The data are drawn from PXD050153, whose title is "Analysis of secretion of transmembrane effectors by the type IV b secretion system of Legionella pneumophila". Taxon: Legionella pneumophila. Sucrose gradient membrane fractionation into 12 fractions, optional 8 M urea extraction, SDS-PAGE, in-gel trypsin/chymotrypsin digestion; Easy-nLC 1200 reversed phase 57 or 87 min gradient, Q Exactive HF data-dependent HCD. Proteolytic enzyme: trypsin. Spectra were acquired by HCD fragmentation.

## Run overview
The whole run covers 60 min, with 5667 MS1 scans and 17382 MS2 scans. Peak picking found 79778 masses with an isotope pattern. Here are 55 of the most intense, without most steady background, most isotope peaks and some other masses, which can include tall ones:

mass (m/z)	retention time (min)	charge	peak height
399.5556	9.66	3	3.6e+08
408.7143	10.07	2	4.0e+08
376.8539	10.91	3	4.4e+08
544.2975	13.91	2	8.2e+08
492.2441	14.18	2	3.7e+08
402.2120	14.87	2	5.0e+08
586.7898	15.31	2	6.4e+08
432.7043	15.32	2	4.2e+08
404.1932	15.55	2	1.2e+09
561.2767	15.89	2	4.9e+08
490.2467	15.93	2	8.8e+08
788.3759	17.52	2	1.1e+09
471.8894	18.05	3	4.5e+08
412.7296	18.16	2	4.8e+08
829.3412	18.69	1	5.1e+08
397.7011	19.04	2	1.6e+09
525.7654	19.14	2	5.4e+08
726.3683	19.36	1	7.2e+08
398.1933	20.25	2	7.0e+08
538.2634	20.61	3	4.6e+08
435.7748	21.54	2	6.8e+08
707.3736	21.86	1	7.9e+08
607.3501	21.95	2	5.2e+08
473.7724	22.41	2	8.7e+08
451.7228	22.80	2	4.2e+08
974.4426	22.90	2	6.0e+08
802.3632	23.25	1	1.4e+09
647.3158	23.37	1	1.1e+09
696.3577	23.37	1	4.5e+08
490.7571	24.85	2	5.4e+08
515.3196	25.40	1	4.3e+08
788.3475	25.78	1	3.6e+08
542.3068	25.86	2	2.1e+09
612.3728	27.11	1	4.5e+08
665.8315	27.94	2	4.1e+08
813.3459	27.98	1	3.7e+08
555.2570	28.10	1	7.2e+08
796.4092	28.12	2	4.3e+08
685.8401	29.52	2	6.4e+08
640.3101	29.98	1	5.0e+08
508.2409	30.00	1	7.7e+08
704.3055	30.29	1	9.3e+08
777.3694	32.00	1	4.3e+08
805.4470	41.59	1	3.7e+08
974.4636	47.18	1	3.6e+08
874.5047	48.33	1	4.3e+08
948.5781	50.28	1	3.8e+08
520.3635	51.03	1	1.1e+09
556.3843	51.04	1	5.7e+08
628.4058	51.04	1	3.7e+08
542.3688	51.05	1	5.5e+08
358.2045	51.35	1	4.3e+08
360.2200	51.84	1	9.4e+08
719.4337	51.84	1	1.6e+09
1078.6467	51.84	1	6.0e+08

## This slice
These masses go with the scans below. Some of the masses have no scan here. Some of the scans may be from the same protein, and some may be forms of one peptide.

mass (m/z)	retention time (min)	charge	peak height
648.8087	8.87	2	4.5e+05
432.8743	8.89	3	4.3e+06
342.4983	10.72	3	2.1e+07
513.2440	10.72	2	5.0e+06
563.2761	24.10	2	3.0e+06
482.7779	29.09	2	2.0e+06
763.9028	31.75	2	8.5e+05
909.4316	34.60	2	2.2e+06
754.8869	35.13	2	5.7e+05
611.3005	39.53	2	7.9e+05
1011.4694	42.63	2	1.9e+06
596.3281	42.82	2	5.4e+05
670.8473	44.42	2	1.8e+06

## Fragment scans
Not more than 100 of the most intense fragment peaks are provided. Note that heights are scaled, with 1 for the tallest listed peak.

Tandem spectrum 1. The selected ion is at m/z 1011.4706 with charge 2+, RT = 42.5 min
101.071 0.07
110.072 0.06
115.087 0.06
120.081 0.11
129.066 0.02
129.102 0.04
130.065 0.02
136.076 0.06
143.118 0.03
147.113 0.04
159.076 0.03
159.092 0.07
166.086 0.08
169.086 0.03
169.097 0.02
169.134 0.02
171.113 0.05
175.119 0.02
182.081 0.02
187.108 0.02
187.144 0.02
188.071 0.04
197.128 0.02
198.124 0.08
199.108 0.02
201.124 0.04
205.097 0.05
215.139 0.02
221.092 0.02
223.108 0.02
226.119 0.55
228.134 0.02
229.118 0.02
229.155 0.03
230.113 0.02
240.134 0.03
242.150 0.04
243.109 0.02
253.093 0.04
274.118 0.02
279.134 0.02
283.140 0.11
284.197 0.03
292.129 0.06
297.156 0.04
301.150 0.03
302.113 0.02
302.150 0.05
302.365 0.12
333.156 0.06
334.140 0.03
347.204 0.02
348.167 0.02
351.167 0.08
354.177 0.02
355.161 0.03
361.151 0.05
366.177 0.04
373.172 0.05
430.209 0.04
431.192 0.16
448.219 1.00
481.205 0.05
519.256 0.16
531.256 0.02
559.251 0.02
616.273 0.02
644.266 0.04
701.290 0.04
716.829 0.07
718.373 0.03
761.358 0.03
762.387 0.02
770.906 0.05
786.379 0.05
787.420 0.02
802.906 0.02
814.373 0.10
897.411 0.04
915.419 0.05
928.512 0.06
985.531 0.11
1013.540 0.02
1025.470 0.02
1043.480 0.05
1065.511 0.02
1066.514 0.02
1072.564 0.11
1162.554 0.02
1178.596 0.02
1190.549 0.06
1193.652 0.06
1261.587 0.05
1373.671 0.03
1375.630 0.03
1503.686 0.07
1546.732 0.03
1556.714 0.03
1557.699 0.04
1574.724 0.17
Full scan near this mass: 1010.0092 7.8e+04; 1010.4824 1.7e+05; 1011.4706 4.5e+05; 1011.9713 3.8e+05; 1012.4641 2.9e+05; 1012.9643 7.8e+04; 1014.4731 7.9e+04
Explained peaks: y1 = 166.09, y2 = 223.11, y3 = 351.17, y4 = 448.22, y5 = 519.26, y8 = 761.36, b2 = 253.09, b3 = 366.18, b4 = 481.21, b5 = 644.27, b6 = 701.29, b7 = 814.37, b8 = 915.42, b9 = 1043.48, b10 = 1190.55, b11 = 1261.59, b12 = 1375.63, b13++ = 716.83, b14 = 1503.69, b15 = 1574.72, y2-H2O = 205.10, y3-H2O = 333.16, y3-NH3 = 334.14, y4-H2O = 430.21, y4-NH3 = 431.19, b3-H2O = 348.17, b8-H2O = 897.41, b9-H2O = 1025.47, b15-H2O = 1556.71, b15-NH3 = 1557.70, a5 = 616.27, a7 = 786.38, a10 = 1162.55, a15 = 1546.73, int GA = 129.07, int GL-CO = 143.12, int AP = 169.10, int GL = 171.11, int LT-CO = 187.14, int LT-H2O = 197.13, int PQ-CO = 198.12, int DI-CO = 201.12, int LT = 215.14, int YG = 221.09, int PQ = 226.12, int DI = 229.12, int TQ = 230.11, int AAP = 240.13, int ANG = 243.11, int PQG = 283.14, int APQ = 297.16, int APQG = 354.18, immonium Q = 101.07, immonium H = 110.07, immonium F = 120.08, immonium Y = 136.08
Potential peptides:
#1 HDIDYGLTQFANGAAPQGF (99%)
Source protein: UPF0422 protein lpg2959 (lpg2959, Q5ZRC3)

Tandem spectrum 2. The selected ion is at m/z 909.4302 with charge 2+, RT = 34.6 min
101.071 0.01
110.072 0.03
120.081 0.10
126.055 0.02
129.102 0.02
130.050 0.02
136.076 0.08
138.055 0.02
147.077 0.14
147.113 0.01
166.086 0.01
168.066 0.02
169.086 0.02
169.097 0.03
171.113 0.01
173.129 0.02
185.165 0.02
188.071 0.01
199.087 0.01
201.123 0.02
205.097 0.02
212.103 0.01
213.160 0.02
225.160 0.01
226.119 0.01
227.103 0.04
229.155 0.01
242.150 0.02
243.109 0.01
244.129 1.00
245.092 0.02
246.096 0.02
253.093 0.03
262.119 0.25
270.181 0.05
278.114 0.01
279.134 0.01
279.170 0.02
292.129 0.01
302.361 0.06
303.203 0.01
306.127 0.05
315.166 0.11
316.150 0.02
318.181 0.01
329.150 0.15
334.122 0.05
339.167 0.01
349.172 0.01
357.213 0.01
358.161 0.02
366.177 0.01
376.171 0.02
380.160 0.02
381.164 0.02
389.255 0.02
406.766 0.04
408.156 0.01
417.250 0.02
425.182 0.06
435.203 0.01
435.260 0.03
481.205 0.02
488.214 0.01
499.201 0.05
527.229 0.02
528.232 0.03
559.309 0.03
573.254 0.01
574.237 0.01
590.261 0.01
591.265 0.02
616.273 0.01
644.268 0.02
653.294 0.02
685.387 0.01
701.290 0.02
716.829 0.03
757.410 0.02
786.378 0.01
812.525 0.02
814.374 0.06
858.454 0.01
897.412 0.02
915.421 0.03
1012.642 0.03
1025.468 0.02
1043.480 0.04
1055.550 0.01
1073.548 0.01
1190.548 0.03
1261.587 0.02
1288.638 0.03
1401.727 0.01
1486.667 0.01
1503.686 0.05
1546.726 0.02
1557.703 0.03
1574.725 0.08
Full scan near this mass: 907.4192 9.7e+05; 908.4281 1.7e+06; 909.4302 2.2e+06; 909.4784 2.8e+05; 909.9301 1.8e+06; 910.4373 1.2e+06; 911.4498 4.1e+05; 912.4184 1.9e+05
Relative to scan 1, this peptide measures about 204.08 Da lighter. Shared peaks include scan 1's b7, b8, b9, b10, b11, b13++, b14 and b15. Shifted by that mass: that scan's y5 to 315.17 (y3 here).
Explained peaks: y1 = 147.08, y2 = 244.13, y3 = 315.17, b2 = 253.09, b3 = 366.18, b4 = 481.21, b5 = 644.27, b6 = 701.29, b7 = 814.37, b8 = 915.42, b9 = 1043.48, b10 = 1190.55, b11 = 1261.59, b13++ = 716.83, b14 = 1503.69, b15 = 1574.73, y1-NH3 = 130.05, y2-H2O = 226.12, y2-NH3 = 227.10, b8-H2O = 897.41, b9-H2O = 1025.47, b14-NH3 = 1486.67, b15-NH3 = 1557.70, a5 = 616.27, a7 = 786.38, a15 = 1546.73, int AP = 169.10, int GL = 171.11, int ANG = 243.11, immonium Q = 101.07, immonium H = 110.07, immonium F = 120.08, immonium Y = 136.08
Potential peptides:
#1 HDIDYGLTQFANGAAPQ (99%)
Source protein: UPF0422 protein lpg2959 (lpg2959, Q5ZRC3)

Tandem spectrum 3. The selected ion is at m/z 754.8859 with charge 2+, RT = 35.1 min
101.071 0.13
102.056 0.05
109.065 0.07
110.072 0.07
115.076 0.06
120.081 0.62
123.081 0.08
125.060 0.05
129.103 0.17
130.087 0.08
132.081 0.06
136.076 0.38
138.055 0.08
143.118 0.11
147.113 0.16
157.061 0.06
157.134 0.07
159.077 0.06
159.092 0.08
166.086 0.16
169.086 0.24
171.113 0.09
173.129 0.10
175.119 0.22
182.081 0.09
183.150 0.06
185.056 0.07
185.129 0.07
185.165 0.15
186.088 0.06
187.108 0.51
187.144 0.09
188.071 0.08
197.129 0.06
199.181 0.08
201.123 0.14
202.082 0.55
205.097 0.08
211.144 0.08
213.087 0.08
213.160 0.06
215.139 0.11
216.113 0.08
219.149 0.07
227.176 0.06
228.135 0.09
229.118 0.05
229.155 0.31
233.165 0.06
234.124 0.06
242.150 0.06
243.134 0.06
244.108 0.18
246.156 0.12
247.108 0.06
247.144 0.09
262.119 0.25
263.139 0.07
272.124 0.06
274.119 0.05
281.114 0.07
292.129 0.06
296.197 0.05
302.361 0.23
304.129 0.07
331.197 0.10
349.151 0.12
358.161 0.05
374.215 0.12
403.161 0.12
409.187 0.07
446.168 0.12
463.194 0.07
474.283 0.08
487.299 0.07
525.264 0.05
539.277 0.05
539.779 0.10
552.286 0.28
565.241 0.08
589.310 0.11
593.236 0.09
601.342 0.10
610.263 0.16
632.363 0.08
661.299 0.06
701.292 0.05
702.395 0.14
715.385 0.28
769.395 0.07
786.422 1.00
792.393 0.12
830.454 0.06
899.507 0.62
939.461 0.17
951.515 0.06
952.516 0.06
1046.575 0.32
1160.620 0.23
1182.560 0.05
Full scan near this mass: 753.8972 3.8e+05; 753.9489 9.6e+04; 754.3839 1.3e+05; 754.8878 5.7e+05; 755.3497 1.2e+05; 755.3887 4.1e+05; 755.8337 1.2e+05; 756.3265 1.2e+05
Explained peaks: y1 = 175.12, y2 = 246.16, y3 = 374.22, y4 = 487.30, y5 = 601.34, y6 = 715.39, y7 = 786.42, y8 = 899.51, y9 = 1046.58, y10 = 1160.62, b2 = 202.08, b3 = 349.15, b4 = 463.19, b5 = 610.26, y7-NH3 = 769.40, b2-NH3 = 185.06, b4-NH3 = 446.17, b5-NH3 = 593.24, int FNF = 409.19, immonium Q = 101.07, immonium F = 120.08
Potential peptides:
#1 SNFNFIANNLQAR (99%)
Source protein: Serine hydrolase family protein (JBJ86_11900, A0AAN5PI17)

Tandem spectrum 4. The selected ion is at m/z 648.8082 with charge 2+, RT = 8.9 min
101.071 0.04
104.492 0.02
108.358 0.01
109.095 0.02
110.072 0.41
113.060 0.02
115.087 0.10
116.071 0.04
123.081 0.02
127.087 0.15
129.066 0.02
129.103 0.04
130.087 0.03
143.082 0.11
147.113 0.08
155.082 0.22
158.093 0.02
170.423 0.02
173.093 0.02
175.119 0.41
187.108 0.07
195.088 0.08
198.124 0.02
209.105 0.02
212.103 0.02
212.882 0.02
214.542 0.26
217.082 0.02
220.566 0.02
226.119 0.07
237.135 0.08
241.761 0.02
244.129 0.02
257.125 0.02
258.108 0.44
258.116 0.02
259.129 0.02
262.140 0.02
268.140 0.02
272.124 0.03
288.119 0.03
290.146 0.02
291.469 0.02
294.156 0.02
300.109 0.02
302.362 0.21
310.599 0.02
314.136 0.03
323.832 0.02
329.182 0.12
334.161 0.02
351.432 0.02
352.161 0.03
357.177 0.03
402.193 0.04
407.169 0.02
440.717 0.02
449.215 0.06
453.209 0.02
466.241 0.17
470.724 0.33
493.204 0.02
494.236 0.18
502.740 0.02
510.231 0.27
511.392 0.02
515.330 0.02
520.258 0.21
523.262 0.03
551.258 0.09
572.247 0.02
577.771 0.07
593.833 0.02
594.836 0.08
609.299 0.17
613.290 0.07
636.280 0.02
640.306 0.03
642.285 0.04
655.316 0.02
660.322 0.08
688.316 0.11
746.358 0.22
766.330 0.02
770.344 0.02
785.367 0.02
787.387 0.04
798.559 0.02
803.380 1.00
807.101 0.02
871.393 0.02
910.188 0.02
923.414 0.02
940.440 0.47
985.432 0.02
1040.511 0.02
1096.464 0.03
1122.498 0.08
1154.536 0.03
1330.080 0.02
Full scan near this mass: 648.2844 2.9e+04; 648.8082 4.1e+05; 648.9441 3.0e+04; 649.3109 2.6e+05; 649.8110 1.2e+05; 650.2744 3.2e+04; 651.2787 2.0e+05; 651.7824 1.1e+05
Explained peaks: y1 = 175.12, y2 = 290.15, y3 = 453.21, y4 = 510.23, y5 = 609.30, y6 = 746.36, y7 = 803.38, y7++ = 402.19, y8 = 940.44, y8++ = 470.72, y9++ = 520.26, y10 = 1154.54, y10++ = 577.77, y11++ = 613.29, b2 = 143.08, b3 = 258.11, b4 = 357.18, b5 = 494.24, b6 = 551.26, b7 = 688.32, b8 = 787.39, b11 = 1122.50, y1-NH3 = 158.09, y4-NH3 = 493.20, y7-H2O = 785.37, y8-NH3 = 923.41, a2 = 115.09, a4 = 329.18, a5 = 466.24, a6 = 523.26, a7 = 660.32, int HG = 195.09, int VH = 237.14, int VHG = 294.16, int DVH = 352.16, immonium H = 110.07
Potential peptides:
#1 AADVHGHVGYDR (99%)
Source protein: UPF0422 protein lpg2959 (lpg2959, Q5ZRC3) (or a close relative)

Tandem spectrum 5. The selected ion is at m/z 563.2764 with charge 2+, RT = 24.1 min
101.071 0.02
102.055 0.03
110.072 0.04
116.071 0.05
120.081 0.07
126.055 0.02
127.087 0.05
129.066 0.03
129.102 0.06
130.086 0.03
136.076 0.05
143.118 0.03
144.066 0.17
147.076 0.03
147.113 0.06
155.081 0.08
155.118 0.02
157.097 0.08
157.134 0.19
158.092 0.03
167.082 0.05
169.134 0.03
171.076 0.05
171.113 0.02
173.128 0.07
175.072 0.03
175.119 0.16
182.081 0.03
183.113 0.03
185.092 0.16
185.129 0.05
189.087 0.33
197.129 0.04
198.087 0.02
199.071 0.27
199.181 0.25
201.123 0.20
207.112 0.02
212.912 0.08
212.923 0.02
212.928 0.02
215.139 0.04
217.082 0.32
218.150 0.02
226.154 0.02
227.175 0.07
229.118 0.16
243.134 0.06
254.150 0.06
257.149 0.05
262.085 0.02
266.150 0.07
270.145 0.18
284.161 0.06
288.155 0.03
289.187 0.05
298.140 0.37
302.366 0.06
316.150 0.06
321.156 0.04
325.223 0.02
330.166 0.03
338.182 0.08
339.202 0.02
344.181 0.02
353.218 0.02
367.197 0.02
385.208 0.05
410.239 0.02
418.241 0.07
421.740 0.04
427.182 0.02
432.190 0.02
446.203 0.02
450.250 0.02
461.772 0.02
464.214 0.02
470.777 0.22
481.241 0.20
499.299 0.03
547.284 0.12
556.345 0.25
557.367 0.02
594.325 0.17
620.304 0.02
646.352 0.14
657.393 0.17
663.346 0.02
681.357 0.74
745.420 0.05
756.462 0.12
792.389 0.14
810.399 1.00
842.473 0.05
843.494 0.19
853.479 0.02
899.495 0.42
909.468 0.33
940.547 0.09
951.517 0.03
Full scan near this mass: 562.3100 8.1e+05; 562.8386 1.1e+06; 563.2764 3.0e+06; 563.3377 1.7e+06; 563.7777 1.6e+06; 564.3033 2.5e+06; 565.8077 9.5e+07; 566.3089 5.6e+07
Explained peaks: y1 = 175.12, y2 = 338.18, y3 = 481.24, y4 = 594.33, y5 = 681.36, y6 = 810.40, y7 = 909.47, b2 = 217.08, b3 = 316.15, y1-NH3 = 158.09, y2-NH3 = 321.16, y3-NH3 = 464.21, y5-H2O = 663.35, y6-H2O = 792.39, b2-H2O = 199.07, b3-H2O = 298.14, b4-H2O = 427.18, a2 = 189.09, a3 = 288.16, int TV-CO = 173.13, int TV-H2O = 183.11, int TV = 201.12, int VE = 229.12, int IE[Methyl] = 257.15, int TVE = 330.17, int SIE[Methyl] = 344.18, immonium E = 102.06, immonium Y = 136.08
Potential peptides:
#1 DTVESIE[Methyl]YR (45%)
#2 DTVESLE[Methyl]YR (45%)
Leucine and isoleucine cannot be told apart here.
Source protein: UPF0422 protein lpg2959 (lpg2959, Q5ZRC3) (or a close relative)

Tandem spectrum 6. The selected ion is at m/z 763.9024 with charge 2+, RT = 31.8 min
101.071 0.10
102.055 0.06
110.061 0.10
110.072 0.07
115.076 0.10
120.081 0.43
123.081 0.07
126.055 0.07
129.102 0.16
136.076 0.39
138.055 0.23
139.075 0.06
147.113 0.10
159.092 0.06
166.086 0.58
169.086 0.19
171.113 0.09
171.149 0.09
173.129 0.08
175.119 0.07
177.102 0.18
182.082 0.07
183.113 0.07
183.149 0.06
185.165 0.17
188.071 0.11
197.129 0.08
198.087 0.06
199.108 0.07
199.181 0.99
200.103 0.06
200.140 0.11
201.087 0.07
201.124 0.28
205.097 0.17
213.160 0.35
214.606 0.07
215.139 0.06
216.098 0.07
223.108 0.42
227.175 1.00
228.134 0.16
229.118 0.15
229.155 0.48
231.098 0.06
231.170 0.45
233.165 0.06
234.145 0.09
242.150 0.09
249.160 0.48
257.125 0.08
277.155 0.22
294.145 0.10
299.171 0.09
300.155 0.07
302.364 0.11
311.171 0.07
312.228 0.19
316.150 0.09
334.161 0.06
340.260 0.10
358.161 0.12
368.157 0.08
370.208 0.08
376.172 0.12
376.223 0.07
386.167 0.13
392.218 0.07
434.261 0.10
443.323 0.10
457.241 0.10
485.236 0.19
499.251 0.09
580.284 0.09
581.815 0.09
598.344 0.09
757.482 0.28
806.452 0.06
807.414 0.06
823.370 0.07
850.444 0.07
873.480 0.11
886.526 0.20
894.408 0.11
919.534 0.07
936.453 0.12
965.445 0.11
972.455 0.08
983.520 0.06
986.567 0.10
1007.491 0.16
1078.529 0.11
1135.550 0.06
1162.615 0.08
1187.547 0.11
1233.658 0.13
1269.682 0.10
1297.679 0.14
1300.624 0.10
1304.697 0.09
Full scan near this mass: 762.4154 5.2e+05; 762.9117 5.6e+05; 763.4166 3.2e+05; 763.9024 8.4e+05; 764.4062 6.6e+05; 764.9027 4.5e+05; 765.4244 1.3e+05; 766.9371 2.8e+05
Explained peaks: y1 = 166.09, y2 = 223.11, y3 = 294.15, y10 = 972.46, y12 = 1187.55, y13 = 1300.62, b2 = 227.18, b3 = 340.26, b8 = 806.45, b9 = 919.53, b11 = 1162.62, b11++ = 581.82, b12 = 1233.66, b13 = 1304.70, y2-H2O = 205.10, a2 = 199.18, int AAG = 200.10, int NEAA = 386.17, immonium Q = 101.07, immonium E = 102.06, immonium H = 110.07, immonium F = 120.08
Potential peptides:
#1 IIISQGGHLNEAAGF (99%)
Source protein: Serine hydrolase family protein (JBJ86_11900, A0AAN5PI17)

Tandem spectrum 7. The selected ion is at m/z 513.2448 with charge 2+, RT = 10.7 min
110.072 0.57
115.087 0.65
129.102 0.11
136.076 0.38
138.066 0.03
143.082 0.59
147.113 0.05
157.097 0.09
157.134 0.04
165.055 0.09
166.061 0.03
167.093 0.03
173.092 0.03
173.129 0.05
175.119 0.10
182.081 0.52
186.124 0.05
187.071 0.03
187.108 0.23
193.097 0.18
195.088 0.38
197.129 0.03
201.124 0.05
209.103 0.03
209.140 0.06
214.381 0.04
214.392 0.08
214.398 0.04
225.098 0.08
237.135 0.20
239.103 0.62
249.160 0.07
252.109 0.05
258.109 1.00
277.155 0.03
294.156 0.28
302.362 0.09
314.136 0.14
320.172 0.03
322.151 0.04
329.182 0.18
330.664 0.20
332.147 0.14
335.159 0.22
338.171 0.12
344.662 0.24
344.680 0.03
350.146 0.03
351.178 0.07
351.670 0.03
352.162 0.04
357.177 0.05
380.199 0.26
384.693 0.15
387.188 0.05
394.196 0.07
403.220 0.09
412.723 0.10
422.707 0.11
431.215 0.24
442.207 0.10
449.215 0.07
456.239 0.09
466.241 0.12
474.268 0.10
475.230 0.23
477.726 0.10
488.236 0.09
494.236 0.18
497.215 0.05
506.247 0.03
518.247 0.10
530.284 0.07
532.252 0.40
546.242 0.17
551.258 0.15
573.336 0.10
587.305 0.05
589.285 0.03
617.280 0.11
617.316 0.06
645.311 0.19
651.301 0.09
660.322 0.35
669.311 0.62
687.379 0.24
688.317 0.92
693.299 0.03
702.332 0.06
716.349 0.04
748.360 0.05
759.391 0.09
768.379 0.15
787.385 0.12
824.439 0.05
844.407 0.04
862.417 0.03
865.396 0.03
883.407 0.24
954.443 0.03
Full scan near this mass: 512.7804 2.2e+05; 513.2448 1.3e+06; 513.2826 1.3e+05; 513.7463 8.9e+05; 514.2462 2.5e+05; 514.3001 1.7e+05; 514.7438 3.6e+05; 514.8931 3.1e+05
Compared with scan 4, the neutral mass is about 271.13 Da lighter. The peaks in common include scan 4's b2, b3, b4, b5, b6, b7 and b8. Shifted by that mass: scan 4's y3 to 182.08 (y1 here), y4 to 239.10 (y2 here), y5 to 338.17 (y3 here), y6 to 475.23 (y4 here), y7 to 532.25 (y5 here).
Explained peaks: y1 = 182.08, y2 = 239.10, y3 = 338.17, y4 = 475.23, y5 = 532.25, y6 = 669.31, y6++ = 335.16, y7 = 768.38, y7++ = 384.69, y8 = 883.41, y8++ = 442.21, y9 = 954.44, y9++ = 477.73, b2 = 143.08, b3 = 258.11, b4 = 357.18, b5 = 494.24, b6 = 551.26, b7 = 688.32, b7++ = 344.66, b8 = 787.39, b8++ = 394.20, b9 = 844.41, b9++ = 422.71, y8-H2O = 865.40, a2 = 115.09, a4 = 329.18, a5 = 466.24, a7 = 660.32, a8 = 759.39, int VG-CO = 129.10, int VG = 157.10, int HG-CO = 167.09, int AD = 187.07, int HG = 195.09, int VH-CO = 209.14, int VH = 237.14, int VHG = 294.16, int HGH = 332.15, int GHVG = 351.18, int DVH = 352.16, int VHGH = 431.22, immonium H = 110.07, immonium Y = 136.08
Potential peptides:
#1 AADVHGHVGY (99%)
Source protein: UPF0422 protein lpg2959 (lpg2959, Q5ZRC3) (or a close relative)

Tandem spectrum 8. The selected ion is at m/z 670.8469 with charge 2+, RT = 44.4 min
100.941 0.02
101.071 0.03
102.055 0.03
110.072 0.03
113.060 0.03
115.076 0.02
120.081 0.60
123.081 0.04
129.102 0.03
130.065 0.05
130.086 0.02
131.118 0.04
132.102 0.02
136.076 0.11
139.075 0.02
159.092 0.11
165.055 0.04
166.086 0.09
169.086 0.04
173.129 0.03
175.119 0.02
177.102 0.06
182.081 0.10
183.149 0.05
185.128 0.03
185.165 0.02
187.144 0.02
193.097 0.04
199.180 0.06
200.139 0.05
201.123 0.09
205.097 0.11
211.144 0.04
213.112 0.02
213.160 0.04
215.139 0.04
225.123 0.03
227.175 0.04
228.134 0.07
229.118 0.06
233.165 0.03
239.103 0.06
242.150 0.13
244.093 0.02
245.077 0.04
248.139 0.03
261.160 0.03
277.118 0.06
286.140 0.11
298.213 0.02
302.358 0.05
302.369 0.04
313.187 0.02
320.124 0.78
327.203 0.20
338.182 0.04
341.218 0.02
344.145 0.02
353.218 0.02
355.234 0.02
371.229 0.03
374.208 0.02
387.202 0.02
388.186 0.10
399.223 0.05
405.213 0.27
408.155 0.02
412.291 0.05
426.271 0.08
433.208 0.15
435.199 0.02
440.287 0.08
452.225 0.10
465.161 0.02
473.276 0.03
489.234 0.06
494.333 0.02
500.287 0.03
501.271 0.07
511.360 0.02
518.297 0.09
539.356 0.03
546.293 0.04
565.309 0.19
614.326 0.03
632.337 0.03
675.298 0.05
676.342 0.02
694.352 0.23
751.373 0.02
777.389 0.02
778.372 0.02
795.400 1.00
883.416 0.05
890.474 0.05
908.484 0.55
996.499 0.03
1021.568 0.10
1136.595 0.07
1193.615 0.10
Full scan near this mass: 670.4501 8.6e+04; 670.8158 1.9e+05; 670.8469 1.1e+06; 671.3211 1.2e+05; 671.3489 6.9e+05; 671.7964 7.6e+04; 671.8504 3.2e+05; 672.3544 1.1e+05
Explained peaks: y1 = 182.08, y2 = 338.18, y3 = 452.23, y4 = 565.31, y5 = 694.35, y6 = 795.40, y7 = 908.48, y8 = 1021.57, y9 = 1136.60, y10 = 1193.62, b2 = 205.10, b3 = 320.12, b4 = 433.21, b5 = 546.29, y3-NH3 = 435.20, y5-H2O = 676.34, y6-H2O = 777.39, y6-NH3 = 778.37, y7-H2O = 890.47, a2 = 177.10, a4 = 405.21, a5 = 518.30, int LT-CO = 187.14, int LL-CO = 199.18, int LN-CO = 200.14, int DL-CO = 201.12, int LT = 215.14, int LL = 227.18, int LN = 228.13, int DL = 229.12, int GDL = 286.14, int GDLL = 399.22, immonium E = 102.06, immonium F = 120.08, immonium Y = 136.08
Potential peptides:
#1 FGDLLTELNRY (99%)
Source protein: Thioredoxin domain-containing protein (lpg0742, Q5ZXI9)

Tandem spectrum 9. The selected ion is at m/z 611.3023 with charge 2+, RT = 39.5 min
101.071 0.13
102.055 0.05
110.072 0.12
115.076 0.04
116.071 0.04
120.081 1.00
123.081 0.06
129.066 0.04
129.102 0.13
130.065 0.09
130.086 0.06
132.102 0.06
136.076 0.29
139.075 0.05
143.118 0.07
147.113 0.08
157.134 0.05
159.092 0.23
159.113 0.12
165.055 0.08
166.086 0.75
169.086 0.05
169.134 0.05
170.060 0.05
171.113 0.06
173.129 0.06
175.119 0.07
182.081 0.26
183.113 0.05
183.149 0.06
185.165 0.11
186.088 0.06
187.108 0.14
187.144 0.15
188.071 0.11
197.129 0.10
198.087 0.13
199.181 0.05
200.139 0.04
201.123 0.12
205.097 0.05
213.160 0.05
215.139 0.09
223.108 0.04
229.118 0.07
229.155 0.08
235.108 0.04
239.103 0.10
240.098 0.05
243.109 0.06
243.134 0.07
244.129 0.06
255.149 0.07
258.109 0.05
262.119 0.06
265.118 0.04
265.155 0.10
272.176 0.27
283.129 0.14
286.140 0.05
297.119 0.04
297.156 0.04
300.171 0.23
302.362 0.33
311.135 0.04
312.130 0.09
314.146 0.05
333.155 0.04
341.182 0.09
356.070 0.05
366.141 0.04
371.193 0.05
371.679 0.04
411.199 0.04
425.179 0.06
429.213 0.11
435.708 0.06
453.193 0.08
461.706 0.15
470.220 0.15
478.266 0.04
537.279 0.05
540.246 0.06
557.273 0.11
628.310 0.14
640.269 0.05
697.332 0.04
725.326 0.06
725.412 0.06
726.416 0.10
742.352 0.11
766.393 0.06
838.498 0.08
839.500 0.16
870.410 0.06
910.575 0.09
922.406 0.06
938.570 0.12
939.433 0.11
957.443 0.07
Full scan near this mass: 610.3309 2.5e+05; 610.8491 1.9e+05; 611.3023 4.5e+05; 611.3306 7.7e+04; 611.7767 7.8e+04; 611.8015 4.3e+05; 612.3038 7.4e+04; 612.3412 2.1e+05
Explained peaks: y1 = 166.09, y2 = 265.16, b2 = 300.17, b3 = 429.21, b4 = 557.27, b5 = 628.31, b6 = 742.35, b7 = 870.41, b8 = 957.44, b3-H2O = 411.20, b4-NH3 = 540.25, b6-NH3 = 725.33, b8-H2O = 939.43, a2 = 272.18, int QAN = 314.15, int LEQ = 371.19, immonium Q = 101.07, immonium E = 102.06, immonium F = 120.08, immonium W = 159.09
Potential peptides:
#1 WLEQANQSVF (99%)
Source protein: Serine hydrolase family protein (JBJ86_11900, A0AAN5PI17)

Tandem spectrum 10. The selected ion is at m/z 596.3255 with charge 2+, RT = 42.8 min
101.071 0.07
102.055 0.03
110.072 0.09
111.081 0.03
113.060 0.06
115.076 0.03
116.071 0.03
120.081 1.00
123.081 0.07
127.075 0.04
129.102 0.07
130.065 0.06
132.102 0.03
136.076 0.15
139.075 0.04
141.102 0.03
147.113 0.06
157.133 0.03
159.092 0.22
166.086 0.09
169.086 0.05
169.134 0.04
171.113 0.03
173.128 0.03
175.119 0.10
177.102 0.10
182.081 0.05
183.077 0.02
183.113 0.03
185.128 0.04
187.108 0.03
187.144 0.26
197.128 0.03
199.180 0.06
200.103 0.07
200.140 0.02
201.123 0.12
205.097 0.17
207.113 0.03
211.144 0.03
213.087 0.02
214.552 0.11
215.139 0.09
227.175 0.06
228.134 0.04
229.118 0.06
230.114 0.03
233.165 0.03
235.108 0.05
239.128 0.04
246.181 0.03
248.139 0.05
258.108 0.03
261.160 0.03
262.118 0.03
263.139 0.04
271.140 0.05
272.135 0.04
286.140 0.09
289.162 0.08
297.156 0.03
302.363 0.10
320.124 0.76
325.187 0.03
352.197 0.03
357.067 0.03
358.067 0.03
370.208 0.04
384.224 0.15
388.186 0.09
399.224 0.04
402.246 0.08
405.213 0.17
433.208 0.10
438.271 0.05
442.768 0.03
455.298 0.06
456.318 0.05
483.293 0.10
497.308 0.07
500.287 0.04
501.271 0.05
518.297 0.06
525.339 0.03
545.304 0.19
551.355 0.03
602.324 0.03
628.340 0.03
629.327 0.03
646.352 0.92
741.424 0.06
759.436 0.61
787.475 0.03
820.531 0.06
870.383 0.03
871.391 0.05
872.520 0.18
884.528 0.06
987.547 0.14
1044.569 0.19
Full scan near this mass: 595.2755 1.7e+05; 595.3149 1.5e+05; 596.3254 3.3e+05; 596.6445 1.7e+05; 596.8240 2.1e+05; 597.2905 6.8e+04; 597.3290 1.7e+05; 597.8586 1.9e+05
Against scan 8, this peptide measures about 149.04 Da lighter. Recurring here: that scan's b2, b3 and b4. Shifted by that mass: scan 8's y5 to 545.30 (y4 here), y6 to 646.35 (y5 here), y7 to 759.44 (y6 here), y8 to 872.52 (y7 here), y9 to 987.55 (y8 here).
Explained peaks: y1 = 175.12, y2 = 289.16, y3 = 402.25, y4 = 545.30, y5 = 646.35, y6 = 759.44, y7 = 872.52, y8 = 987.55, y9 = 1044.57, b2 = 205.10, b3 = 320.12, b4 = 433.21, y2-NH3 = 272.14, y5-H2O = 628.34, y6-H2O = 741.42, b6-H2O = 629.33, a2 = 177.10, a4 = 405.21, int LT-CO = 187.14, int LT-H2O = 197.13, int LL-CO = 199.18, int LN-CO = 200.14, int DL-CO = 201.12, int LT = 215.14, int LL = 227.18, int LN = 228.13, int DL = 229.12, int GDL = 286.14, int GDLL = 399.22, immonium F = 120.08
Potential peptides:
#1 FGDLLTE[Methyl]LNR (90%)
Source protein: Thioredoxin domain-containing protein (lpg0742, Q5ZXI9)

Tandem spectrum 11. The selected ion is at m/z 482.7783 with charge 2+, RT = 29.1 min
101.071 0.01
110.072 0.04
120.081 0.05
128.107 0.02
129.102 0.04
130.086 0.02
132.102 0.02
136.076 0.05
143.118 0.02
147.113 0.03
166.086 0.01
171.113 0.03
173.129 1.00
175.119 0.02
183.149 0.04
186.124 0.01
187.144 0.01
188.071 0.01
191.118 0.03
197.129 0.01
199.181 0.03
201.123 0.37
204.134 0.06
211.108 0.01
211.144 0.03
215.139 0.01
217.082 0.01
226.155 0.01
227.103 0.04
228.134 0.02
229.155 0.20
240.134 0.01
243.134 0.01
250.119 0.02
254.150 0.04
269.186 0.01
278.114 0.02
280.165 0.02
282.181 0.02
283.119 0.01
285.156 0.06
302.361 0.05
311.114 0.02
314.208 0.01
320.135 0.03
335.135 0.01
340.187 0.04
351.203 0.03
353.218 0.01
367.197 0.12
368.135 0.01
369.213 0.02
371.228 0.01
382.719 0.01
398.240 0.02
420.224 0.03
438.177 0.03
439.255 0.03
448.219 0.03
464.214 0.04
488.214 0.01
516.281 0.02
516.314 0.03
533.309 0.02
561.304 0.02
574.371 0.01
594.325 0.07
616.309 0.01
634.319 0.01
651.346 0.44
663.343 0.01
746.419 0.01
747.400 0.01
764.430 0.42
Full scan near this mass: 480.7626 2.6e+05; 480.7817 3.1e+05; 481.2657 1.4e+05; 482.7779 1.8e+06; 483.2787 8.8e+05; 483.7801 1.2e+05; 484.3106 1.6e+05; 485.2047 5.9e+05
Explained peaks: y1 = 147.11, y2 = 204.13, y3 = 367.20, y5 = 594.33, y6 = 651.35, y7 = 764.43, y7++ = 382.72, b2 = 201.12, b3 = 314.21, b4 = 371.23, y1-H2O = 129.10, y1-NH3 = 130.09, y2-H2O = 186.12, y4-NH3 = 464.21, y6-NH3 = 634.32, y7-NH3 = 747.40, b4-H2O = 353.22, a2 = 173.13, int LG-CO = 143.12, int LG = 171.11, int IN = 228.13, int NY-CO = 250.12, int NY = 278.11, int GIN = 285.16, int NYG = 335.14, int LGIN = 398.24, int GINY = 448.22, immonium Y = 136.08
Potential peptides:
#1 SLLGINYGK (95%)
Source protein: Serine hydrolase family protein (JBJ86_11900, A0AAN5PI17)

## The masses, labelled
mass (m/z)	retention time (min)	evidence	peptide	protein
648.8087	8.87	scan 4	AADVHGHVGYDR	lpg2959 (or a close relative)
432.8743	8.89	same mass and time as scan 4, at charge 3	AADVHGHVGYDR	lpg2959 (or a close relative)
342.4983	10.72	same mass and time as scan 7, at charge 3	AADVHGHVGY	lpg2959 (or a close relative)
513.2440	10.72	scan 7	AADVHGHVGY	lpg2959 (or a close relative)
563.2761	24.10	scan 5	DTVESIE[Methyl]YR (I or L uncertain)	lpg2959 (or a close relative)
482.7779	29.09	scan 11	SLLGINYGK	Serine hydrolase family protein (A0AAN5PI17)
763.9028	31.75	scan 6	IIISQGGHLNEAAGF	Serine hydrolase family protein (A0AAN5PI17)
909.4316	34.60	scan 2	HDIDYGLTQFANGAAPQ	lpg2959
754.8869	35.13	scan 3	SNFNFIANNLQAR	Serine hydrolase family protein (A0AAN5PI17)
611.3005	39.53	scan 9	WLEQANQSVF	Serine hydrolase family protein (A0AAN5PI17)
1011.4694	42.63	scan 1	HDIDYGLTQFANGAAPQGF	lpg2959
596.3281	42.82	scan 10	FGDLLTE[Methyl]LNR	Thioredoxin domain-containing protein (Q5ZXI9)
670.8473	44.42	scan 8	FGDLLTELNRY	Thioredoxin domain-containing protein (Q5ZXI9)

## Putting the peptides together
- Scans 1, 2, 4, 5 and 7: 5 peptides of UPF0422 protein lpg2959 (lpg2959, Q5ZRC3). These scans cover residues 390-401 and 480-507 of its 530 residues. 3 of the peptides could also come from a close relative.
- Scans 3, 6, 9 and 11: 4 peptides of Serine hydrolase family protein (JBJ86_11900, A0AAN5PI17). These scans cover residues 90-99, 154-166, 168-182 and 194-202 of its 204 residues.
- Scans 8 and 10: 2 peptides of Thioredoxin domain-containing protein (lpg0742, Q5ZXI9). These scans cover residues 110-120 of its 417 residues.